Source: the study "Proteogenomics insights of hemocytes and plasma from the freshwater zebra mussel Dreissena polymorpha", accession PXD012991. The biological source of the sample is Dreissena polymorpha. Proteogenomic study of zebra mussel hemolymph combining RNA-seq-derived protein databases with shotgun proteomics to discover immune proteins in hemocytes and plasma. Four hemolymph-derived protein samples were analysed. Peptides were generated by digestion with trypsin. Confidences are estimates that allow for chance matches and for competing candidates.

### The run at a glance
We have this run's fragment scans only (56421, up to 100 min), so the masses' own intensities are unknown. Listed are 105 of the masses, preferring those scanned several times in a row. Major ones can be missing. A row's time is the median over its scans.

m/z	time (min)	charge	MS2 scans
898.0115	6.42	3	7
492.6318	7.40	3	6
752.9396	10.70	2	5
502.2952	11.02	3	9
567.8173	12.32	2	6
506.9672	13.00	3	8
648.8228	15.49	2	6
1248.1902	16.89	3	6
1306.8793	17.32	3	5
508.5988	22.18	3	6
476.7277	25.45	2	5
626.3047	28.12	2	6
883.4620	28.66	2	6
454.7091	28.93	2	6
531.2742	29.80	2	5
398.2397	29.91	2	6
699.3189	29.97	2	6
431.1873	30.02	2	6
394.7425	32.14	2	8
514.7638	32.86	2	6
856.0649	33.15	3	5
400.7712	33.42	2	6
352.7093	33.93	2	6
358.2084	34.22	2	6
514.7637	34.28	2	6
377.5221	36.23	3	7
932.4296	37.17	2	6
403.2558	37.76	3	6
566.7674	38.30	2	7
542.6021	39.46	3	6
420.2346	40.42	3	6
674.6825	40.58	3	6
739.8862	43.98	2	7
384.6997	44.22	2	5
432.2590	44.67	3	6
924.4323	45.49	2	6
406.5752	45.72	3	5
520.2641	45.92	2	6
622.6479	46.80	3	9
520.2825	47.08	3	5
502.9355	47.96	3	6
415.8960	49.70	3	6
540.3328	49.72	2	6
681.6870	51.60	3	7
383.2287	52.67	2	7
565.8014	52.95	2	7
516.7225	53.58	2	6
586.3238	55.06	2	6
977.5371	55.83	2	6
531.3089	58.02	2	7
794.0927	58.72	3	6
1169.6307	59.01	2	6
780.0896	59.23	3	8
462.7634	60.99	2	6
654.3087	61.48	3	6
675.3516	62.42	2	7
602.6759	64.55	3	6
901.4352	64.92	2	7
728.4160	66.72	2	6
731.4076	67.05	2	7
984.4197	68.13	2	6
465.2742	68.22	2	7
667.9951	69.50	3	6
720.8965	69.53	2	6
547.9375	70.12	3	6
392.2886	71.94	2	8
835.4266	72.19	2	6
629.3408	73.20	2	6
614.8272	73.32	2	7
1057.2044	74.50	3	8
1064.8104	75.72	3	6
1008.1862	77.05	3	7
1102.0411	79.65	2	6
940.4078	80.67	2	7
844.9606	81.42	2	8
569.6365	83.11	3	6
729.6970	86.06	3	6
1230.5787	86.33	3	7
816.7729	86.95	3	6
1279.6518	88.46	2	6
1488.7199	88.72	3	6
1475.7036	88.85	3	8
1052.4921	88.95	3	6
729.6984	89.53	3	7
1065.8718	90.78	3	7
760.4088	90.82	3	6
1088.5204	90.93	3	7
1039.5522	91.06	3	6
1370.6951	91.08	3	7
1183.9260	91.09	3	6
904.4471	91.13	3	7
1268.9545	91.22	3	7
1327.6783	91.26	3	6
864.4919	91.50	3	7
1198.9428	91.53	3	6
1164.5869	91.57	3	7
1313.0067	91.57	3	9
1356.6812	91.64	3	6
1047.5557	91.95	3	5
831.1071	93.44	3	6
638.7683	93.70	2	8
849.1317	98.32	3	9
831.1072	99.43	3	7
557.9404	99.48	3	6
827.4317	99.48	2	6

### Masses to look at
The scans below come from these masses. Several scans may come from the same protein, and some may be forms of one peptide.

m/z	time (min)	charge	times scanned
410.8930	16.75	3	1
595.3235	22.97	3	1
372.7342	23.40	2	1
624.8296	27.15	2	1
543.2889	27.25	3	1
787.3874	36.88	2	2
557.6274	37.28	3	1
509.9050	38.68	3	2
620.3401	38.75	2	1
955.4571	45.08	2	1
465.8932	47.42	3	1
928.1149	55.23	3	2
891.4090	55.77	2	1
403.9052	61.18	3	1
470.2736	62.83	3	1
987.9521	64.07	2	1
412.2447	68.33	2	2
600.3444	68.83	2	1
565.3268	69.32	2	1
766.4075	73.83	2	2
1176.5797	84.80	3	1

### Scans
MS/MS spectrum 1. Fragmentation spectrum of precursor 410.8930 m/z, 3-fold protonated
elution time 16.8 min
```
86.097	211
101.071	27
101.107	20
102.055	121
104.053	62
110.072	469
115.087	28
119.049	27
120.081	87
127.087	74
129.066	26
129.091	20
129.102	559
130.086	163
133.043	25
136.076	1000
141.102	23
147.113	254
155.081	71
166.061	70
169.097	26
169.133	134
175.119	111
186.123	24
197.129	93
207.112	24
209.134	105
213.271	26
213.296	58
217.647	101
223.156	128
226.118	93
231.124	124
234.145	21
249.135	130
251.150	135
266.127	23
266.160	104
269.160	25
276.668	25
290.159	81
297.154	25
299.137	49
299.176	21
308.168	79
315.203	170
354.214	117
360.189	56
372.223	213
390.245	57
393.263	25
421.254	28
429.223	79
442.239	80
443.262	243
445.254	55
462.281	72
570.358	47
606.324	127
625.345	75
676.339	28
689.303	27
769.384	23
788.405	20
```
Proposed sequence: KHPVYYAGPAK (almost certain)
Explained peaks: 101.071 -> internal-AG-CO | 101.107 -> a1 | 110.072 -> imm H | 127.087 -> internal-GP-CO | 129.066 -> internal-AG | 129.102 -> y1-H2O | 130.086 -> y1-NH3 | 136.076 -> imm Y | 141.102 -> internal-PA-CO | 147.113 -> y1 | 155.081 -> internal-GP | 169.097 -> internal-PA | 169.133 -> internal-PV-CO | 197.129 -> internal-PV | 226.118 -> internal-AGP | 249.135 -> b2-NH3 | 266.160 -> b2 | 290.159 -> y8+++ | 297.154 -> internal-AGPA | 315.203 -> y3 | 354.214 -> y4-H2O | 360.189 -> internal-PVY | 372.223 -> y4 | 443.262 -> y5 | 445.254 -> b4-NH3 | 462.281 -> b4 | 606.324 -> y6 | 625.345 -> b5 | 769.384 -> y7 | 788.405 -> b6

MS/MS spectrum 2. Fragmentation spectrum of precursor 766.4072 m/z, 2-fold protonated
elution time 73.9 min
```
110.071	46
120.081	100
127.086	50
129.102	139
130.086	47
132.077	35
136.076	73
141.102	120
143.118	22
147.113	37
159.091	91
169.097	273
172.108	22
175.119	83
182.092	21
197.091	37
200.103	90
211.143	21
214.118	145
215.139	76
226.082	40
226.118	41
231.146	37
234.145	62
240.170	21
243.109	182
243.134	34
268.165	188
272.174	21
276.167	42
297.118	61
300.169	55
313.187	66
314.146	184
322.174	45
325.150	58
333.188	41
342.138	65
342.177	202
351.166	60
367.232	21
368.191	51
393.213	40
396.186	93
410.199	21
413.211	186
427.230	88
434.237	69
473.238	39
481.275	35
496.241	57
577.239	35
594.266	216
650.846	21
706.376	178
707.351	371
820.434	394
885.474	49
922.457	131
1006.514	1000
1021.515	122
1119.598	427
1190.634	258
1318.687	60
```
Proposed sequence: ELPAVVSEPIFDSK as its M+1 isotope (highly likely)
Explained peaks: 120.081 -> imm F | 129.102 -> y1-H2O | 130.086 -> y1-NH3 | 147.113 -> y1 | 215.139 -> a2 | 234.145 -> y2 | 243.134 -> b2 | 322.174 -> b3-H2O | 393.213 -> b4-H2O | 496.241 -> y4 | 706.376 -> y6 | 922.457 -> y8 | 1021.515 -> y9

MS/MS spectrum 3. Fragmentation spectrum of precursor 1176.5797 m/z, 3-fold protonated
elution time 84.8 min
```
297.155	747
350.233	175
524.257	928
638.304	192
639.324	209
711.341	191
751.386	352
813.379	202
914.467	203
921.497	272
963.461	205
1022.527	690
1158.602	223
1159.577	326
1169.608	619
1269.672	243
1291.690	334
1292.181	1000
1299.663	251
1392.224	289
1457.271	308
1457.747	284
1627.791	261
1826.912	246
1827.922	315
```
Proposed sequence: LDPAQWGVNVQPYSGSPANFEVFTGLLNPHDR as its M+2 isotope (more likely than not) / LDPAQWGVN(+0.98)VQPYSGSPANFEVFTGLLNPHDR as its M+1 isotope (less likely)
Deamidation and a 13C precursor both add about 1 Da.
Explained peaks (best match): 297.155 -> internal-PAQ | 524.257 -> y4 | 638.304 -> y5 | 639.324 -> internal-PAQWGV | 711.341 -> b6 | 751.386 -> y6 | 921.497 -> y8 | 963.461 -> b9-H2O | 1022.527 -> y9 | 1159.577 -> y21++ | 1169.608 -> y10 | 1826.912 -> y16 | 1827.922 -> y16 13C

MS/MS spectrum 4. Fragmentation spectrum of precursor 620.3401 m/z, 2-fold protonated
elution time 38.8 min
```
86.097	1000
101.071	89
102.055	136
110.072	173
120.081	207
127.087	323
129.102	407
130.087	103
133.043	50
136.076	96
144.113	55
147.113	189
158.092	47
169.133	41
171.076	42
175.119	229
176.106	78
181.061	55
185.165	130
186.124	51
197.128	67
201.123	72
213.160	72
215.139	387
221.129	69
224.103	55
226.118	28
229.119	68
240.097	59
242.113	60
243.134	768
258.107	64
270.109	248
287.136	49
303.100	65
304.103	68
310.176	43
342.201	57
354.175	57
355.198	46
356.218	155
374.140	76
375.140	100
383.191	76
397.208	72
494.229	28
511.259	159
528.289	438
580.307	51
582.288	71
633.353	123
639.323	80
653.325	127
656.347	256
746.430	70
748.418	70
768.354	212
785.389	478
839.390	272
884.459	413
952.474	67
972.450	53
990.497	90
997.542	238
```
Proposed sequence: LEIVEQPQQR (almost certain)
Explained peaks: 86.097 -> imm L/I | 101.071 -> imm Q | 102.055 -> imm E | 158.092 -> y1-NH3 | 175.119 -> y1 | 185.165 -> internal-IV-CO | 201.123 -> internal-VE-CO | 213.160 -> internal-IV | 215.139 -> a2 | 226.118 -> internal-QP | 229.119 -> internal-VE | 240.097 -> internal-EQ-H2O | 243.134 -> b2 | 258.107 -> internal-EQ | 342.201 -> internal-EIV | 354.175 -> internal-QPQ | 356.218 -> b3 | 511.259 -> y4-NH3 | 528.289 -> y4 | 639.323 -> y5-NH3 | 656.347 -> y5 | 785.389 -> y6 | 884.459 -> y7 | 997.542 -> y8

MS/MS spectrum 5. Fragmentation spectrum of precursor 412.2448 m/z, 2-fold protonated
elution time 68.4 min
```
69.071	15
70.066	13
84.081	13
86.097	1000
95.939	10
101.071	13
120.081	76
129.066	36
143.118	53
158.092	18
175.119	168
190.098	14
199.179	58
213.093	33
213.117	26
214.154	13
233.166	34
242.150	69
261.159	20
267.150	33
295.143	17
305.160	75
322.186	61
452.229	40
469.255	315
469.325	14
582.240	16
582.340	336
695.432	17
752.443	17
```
Proposed sequence: AGIIFFR (almost certain)
Explained peaks: 86.097 -> imm L/I | 101.071 -> a2 | 120.081 -> imm F | 129.066 -> b2 | 158.092 -> y1-NH3 | 175.119 -> y1 | 214.154 -> a3 | 233.166 -> internal-IF-CO | 242.150 -> b3 | 261.159 -> internal-IF | 267.150 -> internal-FF-CO | 295.143 -> internal-FF | 305.160 -> y2-NH3 | 322.186 -> y2 | 452.229 -> y3-NH3 | 469.255 -> y3 | 582.340 -> y4 | 752.443 -> y6

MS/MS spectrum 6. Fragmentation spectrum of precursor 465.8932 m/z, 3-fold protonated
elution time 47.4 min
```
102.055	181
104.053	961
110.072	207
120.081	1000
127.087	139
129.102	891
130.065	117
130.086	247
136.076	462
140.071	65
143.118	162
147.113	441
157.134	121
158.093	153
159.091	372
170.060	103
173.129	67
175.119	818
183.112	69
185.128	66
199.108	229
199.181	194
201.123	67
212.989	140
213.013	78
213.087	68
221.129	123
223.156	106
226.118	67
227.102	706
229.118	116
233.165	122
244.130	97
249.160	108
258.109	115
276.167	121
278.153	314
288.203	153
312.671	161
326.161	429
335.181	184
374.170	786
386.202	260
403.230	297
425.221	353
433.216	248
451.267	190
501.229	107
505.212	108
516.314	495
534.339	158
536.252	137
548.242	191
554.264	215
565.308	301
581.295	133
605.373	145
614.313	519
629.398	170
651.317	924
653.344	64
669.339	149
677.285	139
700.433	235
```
Proposed sequence: LDKGEAMPEFMK (almost certain)
Explained peaks: 102.055 -> imm E | 104.053 -> imm M | 120.081 -> imm F | 129.102 -> y1-H2O | 130.086 -> y1-NH3 | 147.113 -> y1 | 199.108 -> b4-NH3++ | 201.123 -> a2 | 229.118 -> b2 | 258.109 -> internal-GEA | 278.153 -> y2 | 326.161 -> y5++ | 374.170 -> internal-PEF | 386.202 -> internal-KGEA | 425.221 -> y3 | 505.212 -> internal-MPEF | 536.252 -> y4-H2O | 554.264 -> y4 | 614.313 -> b6 | 651.317 -> y5

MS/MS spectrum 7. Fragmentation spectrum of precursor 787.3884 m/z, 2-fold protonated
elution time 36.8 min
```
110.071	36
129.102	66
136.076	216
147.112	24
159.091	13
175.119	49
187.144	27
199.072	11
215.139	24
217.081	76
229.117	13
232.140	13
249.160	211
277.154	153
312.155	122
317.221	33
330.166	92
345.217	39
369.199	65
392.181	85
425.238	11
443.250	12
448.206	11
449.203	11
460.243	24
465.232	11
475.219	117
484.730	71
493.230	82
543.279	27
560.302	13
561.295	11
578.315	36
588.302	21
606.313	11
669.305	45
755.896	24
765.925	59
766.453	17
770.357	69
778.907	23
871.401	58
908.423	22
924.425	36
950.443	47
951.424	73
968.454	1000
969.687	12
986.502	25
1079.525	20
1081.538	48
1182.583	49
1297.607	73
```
Proposed sequence: YLDTLPTTGNEHGR (highly likely)
Explained peaks: 110.071 -> imm H | 136.076 -> imm Y | 175.119 -> y1 | 187.144 -> internal-TL-CO | 199.072 -> internal-DT-H2O | 215.139 -> internal-TL | 217.081 -> internal-DT | 229.117 -> internal-LD | 232.140 -> y2 | 249.160 -> a2 | 277.154 -> b2 | 312.155 -> internal-LDT-H2O | 330.166 -> internal-LDT | 369.199 -> y3 | 392.181 -> b3 | 443.250 -> internal-LDTL | 465.232 -> a4 | 475.219 -> b4-H2O | 484.730 -> y9++ | 493.230 -> b4 | 578.315 -> a5 | 588.302 -> b5-H2O | 606.313 -> b5 | 669.305 -> y6 | 770.357 -> y7 | 871.401 -> y8 | 950.443 -> y9-H2O | 951.424 -> y9-NH3 | 968.454 -> y9 | 1081.538 -> y10 | 1182.583 -> y11 | 1297.607 -> y12

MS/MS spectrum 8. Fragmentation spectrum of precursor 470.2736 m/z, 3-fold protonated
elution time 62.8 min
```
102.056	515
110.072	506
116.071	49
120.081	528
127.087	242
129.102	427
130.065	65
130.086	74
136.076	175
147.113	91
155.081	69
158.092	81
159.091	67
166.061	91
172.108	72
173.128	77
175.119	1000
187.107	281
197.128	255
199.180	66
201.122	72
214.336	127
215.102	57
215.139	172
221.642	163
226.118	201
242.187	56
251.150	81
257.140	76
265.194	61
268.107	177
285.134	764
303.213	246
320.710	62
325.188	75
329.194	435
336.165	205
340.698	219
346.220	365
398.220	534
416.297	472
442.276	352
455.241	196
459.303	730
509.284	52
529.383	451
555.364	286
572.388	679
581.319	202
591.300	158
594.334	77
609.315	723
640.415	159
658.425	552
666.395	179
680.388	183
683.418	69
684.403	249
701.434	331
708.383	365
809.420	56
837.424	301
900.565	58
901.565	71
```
Proposed sequence: FHLGPGVELLK(+43.01)R (highly likely)
Explained peaks: 102.056 -> imm E | 110.072 -> imm H | 120.081 -> imm F | 127.087 -> internal-GP-CO | 155.081 -> internal-GP | 158.092 -> y1-NH3 | 175.119 -> y1 | 221.642 -> y3-NH3++ | 251.150 -> internal-HL | 257.140 -> a2 | 285.134 -> b2 | 325.188 -> internal-LGPG | 329.194 -> y2-NH3 | 346.220 -> y2 | 398.220 -> b3 | 442.276 -> y3-NH3 | 455.241 -> b4 | 459.303 -> y3 | 555.364 -> y4-NH3 | 572.388 -> y4 | 581.319 -> a6 | 591.300 -> b6-H2O | 609.315 -> b6 | 680.388 -> a7 | 683.418 -> y5-H2O | 684.403 -> y5-NH3 | 701.434 -> y5 | 708.383 -> b7 | 837.424 -> b8

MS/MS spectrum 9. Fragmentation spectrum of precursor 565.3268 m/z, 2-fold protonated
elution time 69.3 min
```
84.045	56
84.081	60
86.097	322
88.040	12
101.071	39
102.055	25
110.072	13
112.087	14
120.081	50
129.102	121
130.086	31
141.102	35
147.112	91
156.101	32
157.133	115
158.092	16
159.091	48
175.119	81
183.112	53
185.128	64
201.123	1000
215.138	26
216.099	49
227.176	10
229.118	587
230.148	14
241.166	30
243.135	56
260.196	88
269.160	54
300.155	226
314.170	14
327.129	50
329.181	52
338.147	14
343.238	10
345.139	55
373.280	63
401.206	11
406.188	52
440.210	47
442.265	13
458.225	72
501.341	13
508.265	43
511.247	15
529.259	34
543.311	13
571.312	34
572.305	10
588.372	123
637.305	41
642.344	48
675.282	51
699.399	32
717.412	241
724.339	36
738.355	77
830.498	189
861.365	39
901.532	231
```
Proposed sequence: DLALESQILK (almost certain)
Explained peaks: 84.045 -> imm E-H2O | 84.081 -> imm K-NH3 | 86.097 -> imm L/I | 88.040 -> a1 | 101.071 -> imm Q | 102.055 -> imm E | 129.102 -> y1-H2O | 130.086 -> y1-NH3 | 147.112 -> y1 | 157.133 -> internal-LA-CO | 185.128 -> internal-LA | 201.123 -> a2 | 215.138 -> internal-LE-CO | 216.099 -> internal-SQ | 227.176 -> internal-IL | 229.118 -> b2 | 243.135 -> internal-LE | 260.196 -> y2 | 300.155 -> b3 | 314.170 -> internal-ALE | 327.129 -> internal-ESQ-H2O | 329.181 -> internal-SQI | 345.139 -> internal-ESQ | 373.280 -> y3 | 442.265 -> y8-H2O++ | 458.225 -> internal-LESQ | 501.341 -> y4 | 588.372 -> y5 | 699.399 -> y6-H2O | 717.412 -> y6 | 830.498 -> y7 | 901.532 -> y8

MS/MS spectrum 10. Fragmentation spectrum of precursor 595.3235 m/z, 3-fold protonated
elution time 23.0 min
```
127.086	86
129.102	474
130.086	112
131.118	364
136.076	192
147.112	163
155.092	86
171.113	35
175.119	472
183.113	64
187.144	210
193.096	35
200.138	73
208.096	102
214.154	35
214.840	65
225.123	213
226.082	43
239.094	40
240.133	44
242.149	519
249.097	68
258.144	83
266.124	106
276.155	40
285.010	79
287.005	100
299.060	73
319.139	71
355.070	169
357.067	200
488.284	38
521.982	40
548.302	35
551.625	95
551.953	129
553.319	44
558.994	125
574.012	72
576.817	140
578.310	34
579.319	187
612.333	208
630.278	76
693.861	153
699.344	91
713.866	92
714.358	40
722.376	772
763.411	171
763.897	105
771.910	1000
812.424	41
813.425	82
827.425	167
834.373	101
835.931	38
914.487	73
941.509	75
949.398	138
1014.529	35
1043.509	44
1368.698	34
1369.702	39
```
Proposed sequence: LQVGYAGHKQEELRR (almost certain)
Explained peaks: 136.076 -> imm Y | 175.119 -> y1 | 214.154 -> a2 | 225.123 -> b2-NH3 | 242.149 -> b2 | 266.124 -> internal-AGH | 548.302 -> y8++ | 576.817 -> y9++ | 612.333 -> y10++ | 693.861 -> y11++ | 713.866 -> y12-NH3++ | 722.376 -> y12++ | 771.910 -> y13++ | 813.425 -> y6-NH3 | 827.425 -> y14-NH3++ | 835.931 -> y14++ | 941.509 -> y7-NH3 | 1368.698 -> y11-H2O | 1369.702 -> y11-NH3

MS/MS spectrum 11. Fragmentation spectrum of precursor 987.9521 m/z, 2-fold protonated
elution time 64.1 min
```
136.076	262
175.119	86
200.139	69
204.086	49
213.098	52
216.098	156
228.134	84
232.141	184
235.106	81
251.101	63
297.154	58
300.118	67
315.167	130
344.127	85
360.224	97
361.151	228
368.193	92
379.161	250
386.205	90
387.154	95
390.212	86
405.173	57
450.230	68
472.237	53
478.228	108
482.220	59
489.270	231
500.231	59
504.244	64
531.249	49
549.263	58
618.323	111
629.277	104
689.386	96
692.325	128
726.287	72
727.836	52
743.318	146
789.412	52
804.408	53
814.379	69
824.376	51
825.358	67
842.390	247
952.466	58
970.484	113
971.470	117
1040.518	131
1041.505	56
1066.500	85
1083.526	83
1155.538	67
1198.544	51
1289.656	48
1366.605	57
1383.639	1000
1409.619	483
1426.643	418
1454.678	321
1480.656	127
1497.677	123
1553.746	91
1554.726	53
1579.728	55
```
Proposed sequence: YSQVAPMDMYK(+43.01)EVNTR (highly likely)
Explained peaks: 136.076 -> imm Y | 175.119 -> y1 | 251.101 -> b2 | 297.154 -> internal-SQV-H2O | 315.167 -> internal-SQV | 344.127 -> internal-PMD | 361.151 -> b3-H2O | 379.161 -> b3 | 386.205 -> internal-SQVA | 390.212 -> y3 | 450.230 -> a4 | 478.228 -> b4 | 489.270 -> y4 | 531.249 -> b5-H2O | 549.263 -> b5 | 618.323 -> y5 | 789.412 -> y6 | 952.466 -> y7 | 1066.500 -> y8-NH3 | 1083.526 -> y8 | 1198.544 -> y9 | 1409.619 -> y11-NH3 | 1426.643 -> y11 | 1480.656 -> y12-NH3 | 1497.677 -> y12 | 1579.728 -> y13-NH3

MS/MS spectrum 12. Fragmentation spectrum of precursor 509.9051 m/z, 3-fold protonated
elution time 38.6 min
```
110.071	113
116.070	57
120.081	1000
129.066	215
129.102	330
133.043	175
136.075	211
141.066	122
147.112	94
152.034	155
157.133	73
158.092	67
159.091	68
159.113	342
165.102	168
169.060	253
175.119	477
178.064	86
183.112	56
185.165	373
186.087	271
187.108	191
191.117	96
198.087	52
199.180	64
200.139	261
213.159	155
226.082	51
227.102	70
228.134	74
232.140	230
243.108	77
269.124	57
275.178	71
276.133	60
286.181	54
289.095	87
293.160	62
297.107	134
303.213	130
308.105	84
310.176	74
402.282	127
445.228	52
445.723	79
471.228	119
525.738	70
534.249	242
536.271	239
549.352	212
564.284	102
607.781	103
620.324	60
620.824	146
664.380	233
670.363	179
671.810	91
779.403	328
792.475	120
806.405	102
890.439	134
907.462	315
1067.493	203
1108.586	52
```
Proposed sequence: GQGAFC(+57.02)QDDFVKR (almost certain)
Explained peaks: 120.081 -> imm F | 129.066 -> internal-GA | 133.043 -> imm C(cam) | 158.092 -> a2 | 169.060 -> b2-NH3 | 175.119 -> y1 | 186.087 -> b2 | 226.082 -> b3-NH3 | 243.108 -> b3 | 275.178 -> y4++ | 276.133 -> internal-GAF | 289.095 -> internal-C(+57.02)Q | 303.213 -> y2 | 308.105 -> internal-FC(+57.02) | 402.282 -> y3 | 445.228 -> y7-H2O++ | 445.723 -> y7-NH3++ | 525.738 -> y8-NH3++ | 534.249 -> y8++ | 549.352 -> y4 | 607.781 -> y9++ | 664.380 -> y5 | 671.810 -> y11++ | 779.403 -> y6 | 890.439 -> y7-NH3 | 907.462 -> y7 | 1067.493 -> y8

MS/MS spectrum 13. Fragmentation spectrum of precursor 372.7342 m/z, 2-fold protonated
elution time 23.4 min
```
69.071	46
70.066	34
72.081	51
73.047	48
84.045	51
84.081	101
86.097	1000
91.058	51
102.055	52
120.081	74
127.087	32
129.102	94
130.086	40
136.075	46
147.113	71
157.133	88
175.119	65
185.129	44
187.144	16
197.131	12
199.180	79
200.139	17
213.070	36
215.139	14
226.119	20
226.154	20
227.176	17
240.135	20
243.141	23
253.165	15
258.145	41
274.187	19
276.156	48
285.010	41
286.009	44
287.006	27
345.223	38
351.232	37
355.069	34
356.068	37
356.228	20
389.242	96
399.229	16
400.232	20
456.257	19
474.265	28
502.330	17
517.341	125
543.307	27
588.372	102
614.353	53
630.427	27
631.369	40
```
Proposed sequence: none found

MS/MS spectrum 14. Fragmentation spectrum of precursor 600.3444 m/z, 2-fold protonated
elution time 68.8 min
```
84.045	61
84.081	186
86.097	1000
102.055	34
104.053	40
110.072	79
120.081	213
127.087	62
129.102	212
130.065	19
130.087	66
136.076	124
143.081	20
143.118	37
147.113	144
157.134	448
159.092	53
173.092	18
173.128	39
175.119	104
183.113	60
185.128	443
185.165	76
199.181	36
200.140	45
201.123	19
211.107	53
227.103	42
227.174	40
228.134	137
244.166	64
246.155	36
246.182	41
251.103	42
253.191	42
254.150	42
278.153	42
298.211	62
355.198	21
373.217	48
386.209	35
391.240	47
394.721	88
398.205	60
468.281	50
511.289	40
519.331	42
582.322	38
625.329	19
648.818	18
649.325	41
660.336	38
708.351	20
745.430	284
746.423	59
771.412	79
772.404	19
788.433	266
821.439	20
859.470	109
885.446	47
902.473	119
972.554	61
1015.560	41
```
Proposed sequence: ALLNPEK(+43.01)LMK (more likely than not)
Explained peaks: 84.045 -> imm E-H2O | 84.081 -> imm K-NH3 | 86.097 -> imm L/I | 102.055 -> imm E | 104.053 -> imm M | 129.102 -> y1-H2O | 130.087 -> y1-NH3 | 147.113 -> y1 | 157.134 -> a2 | 185.128 -> b2 | 199.181 -> internal-LL-CO | 200.140 -> internal-LN-CO | 227.103 -> internal-PE | 227.174 -> internal-LL | 228.134 -> internal-LN | 278.153 -> y2 | 298.211 -> b3 | 386.209 -> y6-NH3++ | 391.240 -> y3 | 394.721 -> y6++ | 398.205 -> internal-PEK(+43.01) | 511.289 -> internal-PEK(+43.01)L | 771.412 -> y6-NH3 | 788.433 -> y6 | 885.446 -> y7-NH3 | 902.473 -> y7 | 1015.560 -> y8

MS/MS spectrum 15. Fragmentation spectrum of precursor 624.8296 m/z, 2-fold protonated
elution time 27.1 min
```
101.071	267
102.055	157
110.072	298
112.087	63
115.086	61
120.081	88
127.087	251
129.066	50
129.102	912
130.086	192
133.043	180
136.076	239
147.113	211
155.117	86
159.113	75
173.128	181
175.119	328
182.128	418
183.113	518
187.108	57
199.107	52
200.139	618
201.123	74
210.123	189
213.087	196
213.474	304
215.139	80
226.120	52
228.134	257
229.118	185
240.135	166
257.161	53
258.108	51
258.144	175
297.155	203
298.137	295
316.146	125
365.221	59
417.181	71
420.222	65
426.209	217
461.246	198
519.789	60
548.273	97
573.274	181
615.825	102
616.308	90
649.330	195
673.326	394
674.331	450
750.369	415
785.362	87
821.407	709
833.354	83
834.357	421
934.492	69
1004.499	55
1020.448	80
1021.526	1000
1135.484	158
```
Proposed sequence: QVSIATTQSASR (almost certain)
Explained peaks: 101.071 -> a1 | 112.087 -> imm R-NH3 | 175.119 -> y1 | 200.139 -> a2 | 210.123 -> b2-H2O | 228.134 -> b2 | 297.155 -> b3-H2O | 298.137 -> b3-NH3 | 420.222 -> y4 | 548.273 -> y5 | 615.825 -> parent-H2O++ | 616.308 -> parent-NH3++ | 649.330 -> y6 | 750.369 -> y7 | 821.407 -> y8 | 934.492 -> y9 | 1004.499 -> y10-NH3 | 1021.526 -> y10

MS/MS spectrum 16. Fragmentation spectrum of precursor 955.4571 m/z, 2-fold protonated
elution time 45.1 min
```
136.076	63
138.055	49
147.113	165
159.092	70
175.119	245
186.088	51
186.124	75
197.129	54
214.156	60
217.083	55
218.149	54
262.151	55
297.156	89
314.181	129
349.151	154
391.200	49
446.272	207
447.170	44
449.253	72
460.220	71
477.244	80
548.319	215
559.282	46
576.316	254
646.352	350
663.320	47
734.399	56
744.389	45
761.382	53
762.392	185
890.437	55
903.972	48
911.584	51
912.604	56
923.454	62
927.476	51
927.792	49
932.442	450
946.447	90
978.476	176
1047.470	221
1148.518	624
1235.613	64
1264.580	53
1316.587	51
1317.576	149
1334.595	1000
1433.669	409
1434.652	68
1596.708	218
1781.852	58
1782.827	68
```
Proposed sequence: KGQYVWTDGNDAEAISR (almost certain)
Explained peaks: 136.076 -> imm Y | 159.092 -> imm W | 175.119 -> y1 | 186.088 -> internal-GQ | 186.124 -> b2 | 217.083 -> internal-TD | 262.151 -> y2 | 297.156 -> b3-NH3 | 314.181 -> b3 | 349.151 -> internal-GQY | 391.200 -> internal-QYV | 446.272 -> y4 | 449.253 -> a4 | 460.220 -> b4-NH3 | 477.244 -> b4 | 548.319 -> a5 | 559.282 -> b5-NH3 | 576.316 -> b5 | 646.352 -> y6 | 734.399 -> a6 | 744.389 -> b6-H2O | 761.382 -> y7 | 762.392 -> b6 | 932.442 -> y9 | 946.447 -> parent-H2O++ | 978.476 -> b8 | 1047.470 -> y10 | 1148.518 -> y11 | 1316.587 -> y12-H2O | 1317.576 -> b12-H2O | 1334.595 -> y12 | 1433.669 -> y13

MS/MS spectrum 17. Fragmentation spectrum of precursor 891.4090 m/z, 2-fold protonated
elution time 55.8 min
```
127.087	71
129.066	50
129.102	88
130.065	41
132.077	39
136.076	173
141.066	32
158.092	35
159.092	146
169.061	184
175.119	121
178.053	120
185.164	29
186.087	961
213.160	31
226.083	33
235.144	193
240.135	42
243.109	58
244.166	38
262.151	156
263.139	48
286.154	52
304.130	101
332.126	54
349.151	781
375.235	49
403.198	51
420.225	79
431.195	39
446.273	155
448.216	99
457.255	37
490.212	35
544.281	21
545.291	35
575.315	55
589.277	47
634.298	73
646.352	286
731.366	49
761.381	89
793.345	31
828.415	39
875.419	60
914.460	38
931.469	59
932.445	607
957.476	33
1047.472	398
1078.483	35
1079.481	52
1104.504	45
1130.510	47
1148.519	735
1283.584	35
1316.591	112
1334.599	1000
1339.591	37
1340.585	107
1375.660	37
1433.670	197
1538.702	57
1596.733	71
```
Against scan 16, this peptide measures about 128.10 Da lighter. The peaks in common include that scan's y4, y6, y7, y9, y10, y11, y12 and y13. Moved by the same mass: scan 16's b3 to 186.087 (b2 here), b4 to 349.151 (b3 here), b5 to 448.216 (b4 here), b6 to 634.298 (b5 here).
Proposed sequence: GQYVWTDGNDAEAISR (almost certain)
Explained peaks: 136.076 -> imm Y | 158.092 -> a2 | 159.092 -> imm W | 169.061 -> b2-NH3 | 175.119 -> y1 | 186.087 -> b2 | 235.144 -> internal-YV-CO | 262.151 -> y2 | 263.139 -> internal-YV | 286.154 -> internal-VW | 332.126 -> b3-NH3 | 349.151 -> b3 | 375.235 -> y3 | 420.225 -> a4 | 431.195 -> b4-NH3 | 446.273 -> y4 | 448.216 -> b4 | 575.315 -> y5 | 634.298 -> b5 | 646.352 -> y6 | 761.381 -> y7 | 875.419 -> y8 | 932.445 -> y9 | 1047.472 -> y10 | 1130.510 -> y11-H2O | 1148.519 -> y11 | 1316.591 -> y12-H2O | 1334.599 -> y12 | 1433.670 -> y13 | 1596.733 -> y14

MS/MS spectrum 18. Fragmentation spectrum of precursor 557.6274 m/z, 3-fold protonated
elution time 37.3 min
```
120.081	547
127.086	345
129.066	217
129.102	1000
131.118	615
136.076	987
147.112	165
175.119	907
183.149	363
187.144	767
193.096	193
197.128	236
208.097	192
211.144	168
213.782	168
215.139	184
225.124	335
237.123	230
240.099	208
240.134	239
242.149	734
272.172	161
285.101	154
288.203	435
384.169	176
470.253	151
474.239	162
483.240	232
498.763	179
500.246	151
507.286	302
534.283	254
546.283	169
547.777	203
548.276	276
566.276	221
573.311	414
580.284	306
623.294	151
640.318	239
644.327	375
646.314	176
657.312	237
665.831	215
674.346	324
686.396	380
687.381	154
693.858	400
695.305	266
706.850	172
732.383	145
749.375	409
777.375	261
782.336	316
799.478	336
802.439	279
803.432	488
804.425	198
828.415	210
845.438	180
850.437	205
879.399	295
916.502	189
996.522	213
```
Proposed sequence: no reliable match

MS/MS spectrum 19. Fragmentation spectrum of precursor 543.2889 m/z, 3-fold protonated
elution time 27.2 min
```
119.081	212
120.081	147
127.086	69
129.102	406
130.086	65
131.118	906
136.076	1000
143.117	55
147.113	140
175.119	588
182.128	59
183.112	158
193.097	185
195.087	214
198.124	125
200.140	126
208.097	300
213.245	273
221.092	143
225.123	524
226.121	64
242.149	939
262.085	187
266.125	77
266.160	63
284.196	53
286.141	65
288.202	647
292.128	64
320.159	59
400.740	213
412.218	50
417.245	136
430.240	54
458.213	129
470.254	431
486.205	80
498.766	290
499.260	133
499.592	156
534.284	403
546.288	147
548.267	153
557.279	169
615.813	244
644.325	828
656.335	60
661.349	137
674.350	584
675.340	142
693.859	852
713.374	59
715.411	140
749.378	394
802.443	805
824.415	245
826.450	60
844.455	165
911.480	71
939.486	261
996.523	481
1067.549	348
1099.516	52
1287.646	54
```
Compared with scan 10, the neutral mass is about 156.10 Da lighter. The peaks in common include scan 10's b2 and y1. Moved by the same mass, divided by the ion's charge: that scan's y8++ to 470.254 (y7++ here), y9++ to 498.766 (y8++ here), y10++ to 534.284 (y9++ here), y11++ to 615.813 (y10++ here), y12++ to 644.325 (y11++ here).
Proposed sequence: LQVGYAGHKQEELR (almost certain)
Explained peaks: 136.076 -> imm Y | 175.119 -> y1 | 193.097 -> internal-GY-CO | 195.087 -> internal-GH | 221.092 -> internal-GY | 225.123 -> b2-NH3 | 242.149 -> b2 | 266.125 -> internal-AGH | 266.160 -> internal-HK | 288.202 -> y2 | 292.128 -> internal-GYA | 320.159 -> internal-VGY | 417.245 -> y3 | 470.254 -> y7++ | 498.766 -> y8++ | 534.284 -> y9++ | 546.288 -> y4 | 615.813 -> y10++ | 644.325 -> y11++ | 656.335 -> y5-H2O | 674.350 -> y5 | 693.859 -> y12++ | 749.378 -> y13-NH3++ | 802.443 -> y6 | 996.523 -> y8 | 1067.549 -> y9 | 1287.646 -> y11

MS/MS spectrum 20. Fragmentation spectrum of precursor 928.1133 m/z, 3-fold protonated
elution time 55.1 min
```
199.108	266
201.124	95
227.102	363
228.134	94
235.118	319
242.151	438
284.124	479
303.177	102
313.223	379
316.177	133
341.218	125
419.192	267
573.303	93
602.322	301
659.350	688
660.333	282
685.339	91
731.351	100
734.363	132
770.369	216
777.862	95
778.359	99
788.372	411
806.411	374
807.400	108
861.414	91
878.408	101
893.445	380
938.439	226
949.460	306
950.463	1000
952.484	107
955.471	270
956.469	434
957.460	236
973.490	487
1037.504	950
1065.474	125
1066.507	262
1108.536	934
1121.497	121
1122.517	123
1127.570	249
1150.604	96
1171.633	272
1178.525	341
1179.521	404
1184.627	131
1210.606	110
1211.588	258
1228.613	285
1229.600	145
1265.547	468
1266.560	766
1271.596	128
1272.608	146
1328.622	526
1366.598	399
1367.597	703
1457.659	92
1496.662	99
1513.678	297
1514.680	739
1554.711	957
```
Proposed sequence: HPVYYAGPAK(+43.01)TPEGYASGSFGPTTAGR (highly likely)
Explained peaks: 199.108 -> internal-TP | 227.102 -> internal-PE | 235.118 -> b2 | 284.124 -> internal-PEG | 303.177 -> y3 | 316.177 -> b3-H2O | 602.322 -> y6 | 659.350 -> y7 | 731.351 -> b6 | 770.369 -> b7-H2O | 777.862 -> y16++ | 778.359 -> y16++ 13C | 788.372 -> b7 | 806.411 -> y8 | 893.445 -> y9 | 938.439 -> b9-H2O | 949.460 -> y19++ | 950.463 -> y10 | 956.469 -> b9 | 1037.504 -> y11 | 1108.536 -> y12 | 1127.570 -> b10 | 1210.606 -> b11-H2O | 1211.588 -> b11-NH3 | 1228.613 -> b11 | 1271.596 -> y13 | 1272.608 -> y13 13C | 1328.622 -> y14 | 1457.659 -> y15 | 1554.711 -> y16

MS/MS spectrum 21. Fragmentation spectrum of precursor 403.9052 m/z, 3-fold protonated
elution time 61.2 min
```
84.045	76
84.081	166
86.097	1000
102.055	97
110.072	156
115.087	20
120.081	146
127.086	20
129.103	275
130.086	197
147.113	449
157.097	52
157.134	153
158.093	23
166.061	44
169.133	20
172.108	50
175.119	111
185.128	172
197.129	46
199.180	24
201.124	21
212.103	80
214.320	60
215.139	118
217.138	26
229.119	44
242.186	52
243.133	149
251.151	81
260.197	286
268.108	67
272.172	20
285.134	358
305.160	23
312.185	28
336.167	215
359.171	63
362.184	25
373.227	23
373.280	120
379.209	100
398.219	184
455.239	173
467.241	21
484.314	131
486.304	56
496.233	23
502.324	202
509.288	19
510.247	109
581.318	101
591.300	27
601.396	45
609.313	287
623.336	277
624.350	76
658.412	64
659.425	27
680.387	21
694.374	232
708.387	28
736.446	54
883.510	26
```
Against scan 8, this peptide measures about 199.11 Da lighter. Recurring here: that scan's b2, b3, b4, b6 and b7. Shifted by that mass: scan 8's y2 to 147.113 (y1 here), y3 to 260.197 (y2 here), y4 to 373.280 (y3 here), y5 to 502.324 (y4 here).
Proposed sequence: FHLGPGVELLK (almost certain)
Explained peaks: 84.045 -> imm E-H2O | 84.081 -> imm K-NH3 | 86.097 -> imm L/I | 102.055 -> imm E | 110.072 -> imm H | 120.081 -> imm F | 129.103 -> y1-H2O | 130.086 -> y1-NH3 | 147.113 -> y1 | 157.097 -> internal-GV | 201.124 -> internal-VE-CO | 212.103 -> internal-GPG | 215.139 -> internal-EL-CO | 229.119 -> internal-VE | 242.186 -> y2-H2O | 243.133 -> internal-EL | 251.151 -> internal-HL | 260.197 -> y2 | 285.134 -> b2 | 305.160 -> b6++ | 373.280 -> y3 | 398.219 -> b3 | 455.239 -> b4 | 484.314 -> y4-H2O | 502.324 -> y4 | 581.318 -> a6 | 591.300 -> b6-H2O | 601.396 -> y5 | 609.313 -> b6 | 658.412 -> y6 | 680.387 -> a7 | 708.387 -> b7

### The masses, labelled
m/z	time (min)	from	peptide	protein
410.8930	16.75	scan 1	KHPVYYAGPAK	fumarate hydratase (A0A9D3Y1U5)
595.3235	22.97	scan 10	LQVGYAGHKQEELRR	Uncharacterized protein (A0A9D4R7D9)
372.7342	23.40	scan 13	not assigned	-
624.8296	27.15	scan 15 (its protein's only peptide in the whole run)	QVSIATTQSASR	SAM domain-containing protein (A0A9D4GU79) (rests on one peptide)
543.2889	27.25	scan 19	LQVGYAGHKQEELR	Uncharacterized protein (A0A9D4R7D9)
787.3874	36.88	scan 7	YLDTLPTTGNEHGR	a variant or close relative of fumarate hydratase (A0A9D3Y1U5)
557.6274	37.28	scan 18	not assigned	-
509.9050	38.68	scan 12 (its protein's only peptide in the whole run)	GQGAFC(+57.02)QDDFVKR	Uncharacterized protein (A0A9D4NB96) (rests on one peptide)
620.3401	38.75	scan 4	LEIVEQPQQR	RHD domain-containing protein (A0A9D4LVX5)
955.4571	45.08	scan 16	KGQYVWTDGNDAEAISR	fumarate hydratase (A0A9D3Y1U5)
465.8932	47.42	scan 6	LDKGEAMPEFMK	fumarate hydratase (A0A9D3Y1U5)
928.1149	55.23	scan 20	HPVYYAGPAK(+43.01)TPEGYASGSFGPTTAGR	fumarate hydratase (A0A9D3Y1U5)
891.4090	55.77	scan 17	GQYVWTDGNDAEAISR	fumarate hydratase (A0A9D3Y1U5)
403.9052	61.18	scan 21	FHLGPGVELLK	SLIT-ROBO Rho GTPase activating protein (A0A9D4MSH6)
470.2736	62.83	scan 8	FHLGPGVELLK(+43.01)R	SLIT-ROBO Rho GTPase activating protein (A0A9D4MSH6)
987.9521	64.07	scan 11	YSQVAPMDMYK(+43.01)EVNTR	fumarate hydratase (A0A9D3Y1U5)
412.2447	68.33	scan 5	AGIIFFR	Serine hydroxymethyltransferase (A0A9D4JZN4)
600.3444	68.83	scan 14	ALLNPEK(+43.01)LMK (uncertain)	fumarate hydratase (A0A9D3Y1U5), if the peptide is right
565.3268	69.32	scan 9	DLALESQILK	fumarate hydratase (A0A9D3Y1U5)
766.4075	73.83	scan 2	ELPAVVSEPIFDSK as its M+1 isotope	RHD domain-containing protein (A0A9D4LVX5)
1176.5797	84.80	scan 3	LDPAQWGVNVQPYSGSPANFEVFTGLLNPHDR as its M+2 isotope (uncertain)	Serine hydroxymethyltransferase (A0A9D4JZN4)

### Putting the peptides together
- Scans 1, 6, 7, 9, 11, 16, 17 and 20: 8 peptides of fumarate hydratase (DPMN_191874, A0A9D3Y1U5) or of its close relatives. Scan 14 may belong here too.
- Scans 2 and 4: 2 peptides of RHD domain-containing protein (DPMN_026816, A0A9D4LVX5). These scans cover residues 46-55 and 219-232 of its 1347 residues.
- Scans 3 and 5: 2 peptides of Serine hydroxymethyltransferase (DPMN_127942, A0A9D4JZN4). These scans cover residues 108-139 and 266-272 of its 482 residues.
- Scans 8 and 21: 2 peptides of SLIT-ROBO Rho GTPase activating protein (DPMN_005057, A0A9D4MSH6). These scans cover residues 265-276 of its 512 residues.
- Scans 10 and 19: 2 peptides of Uncharacterized protein (DPMN_099605, A0A9D4R7D9). These scans cover residues 13-27 of its 84 residues.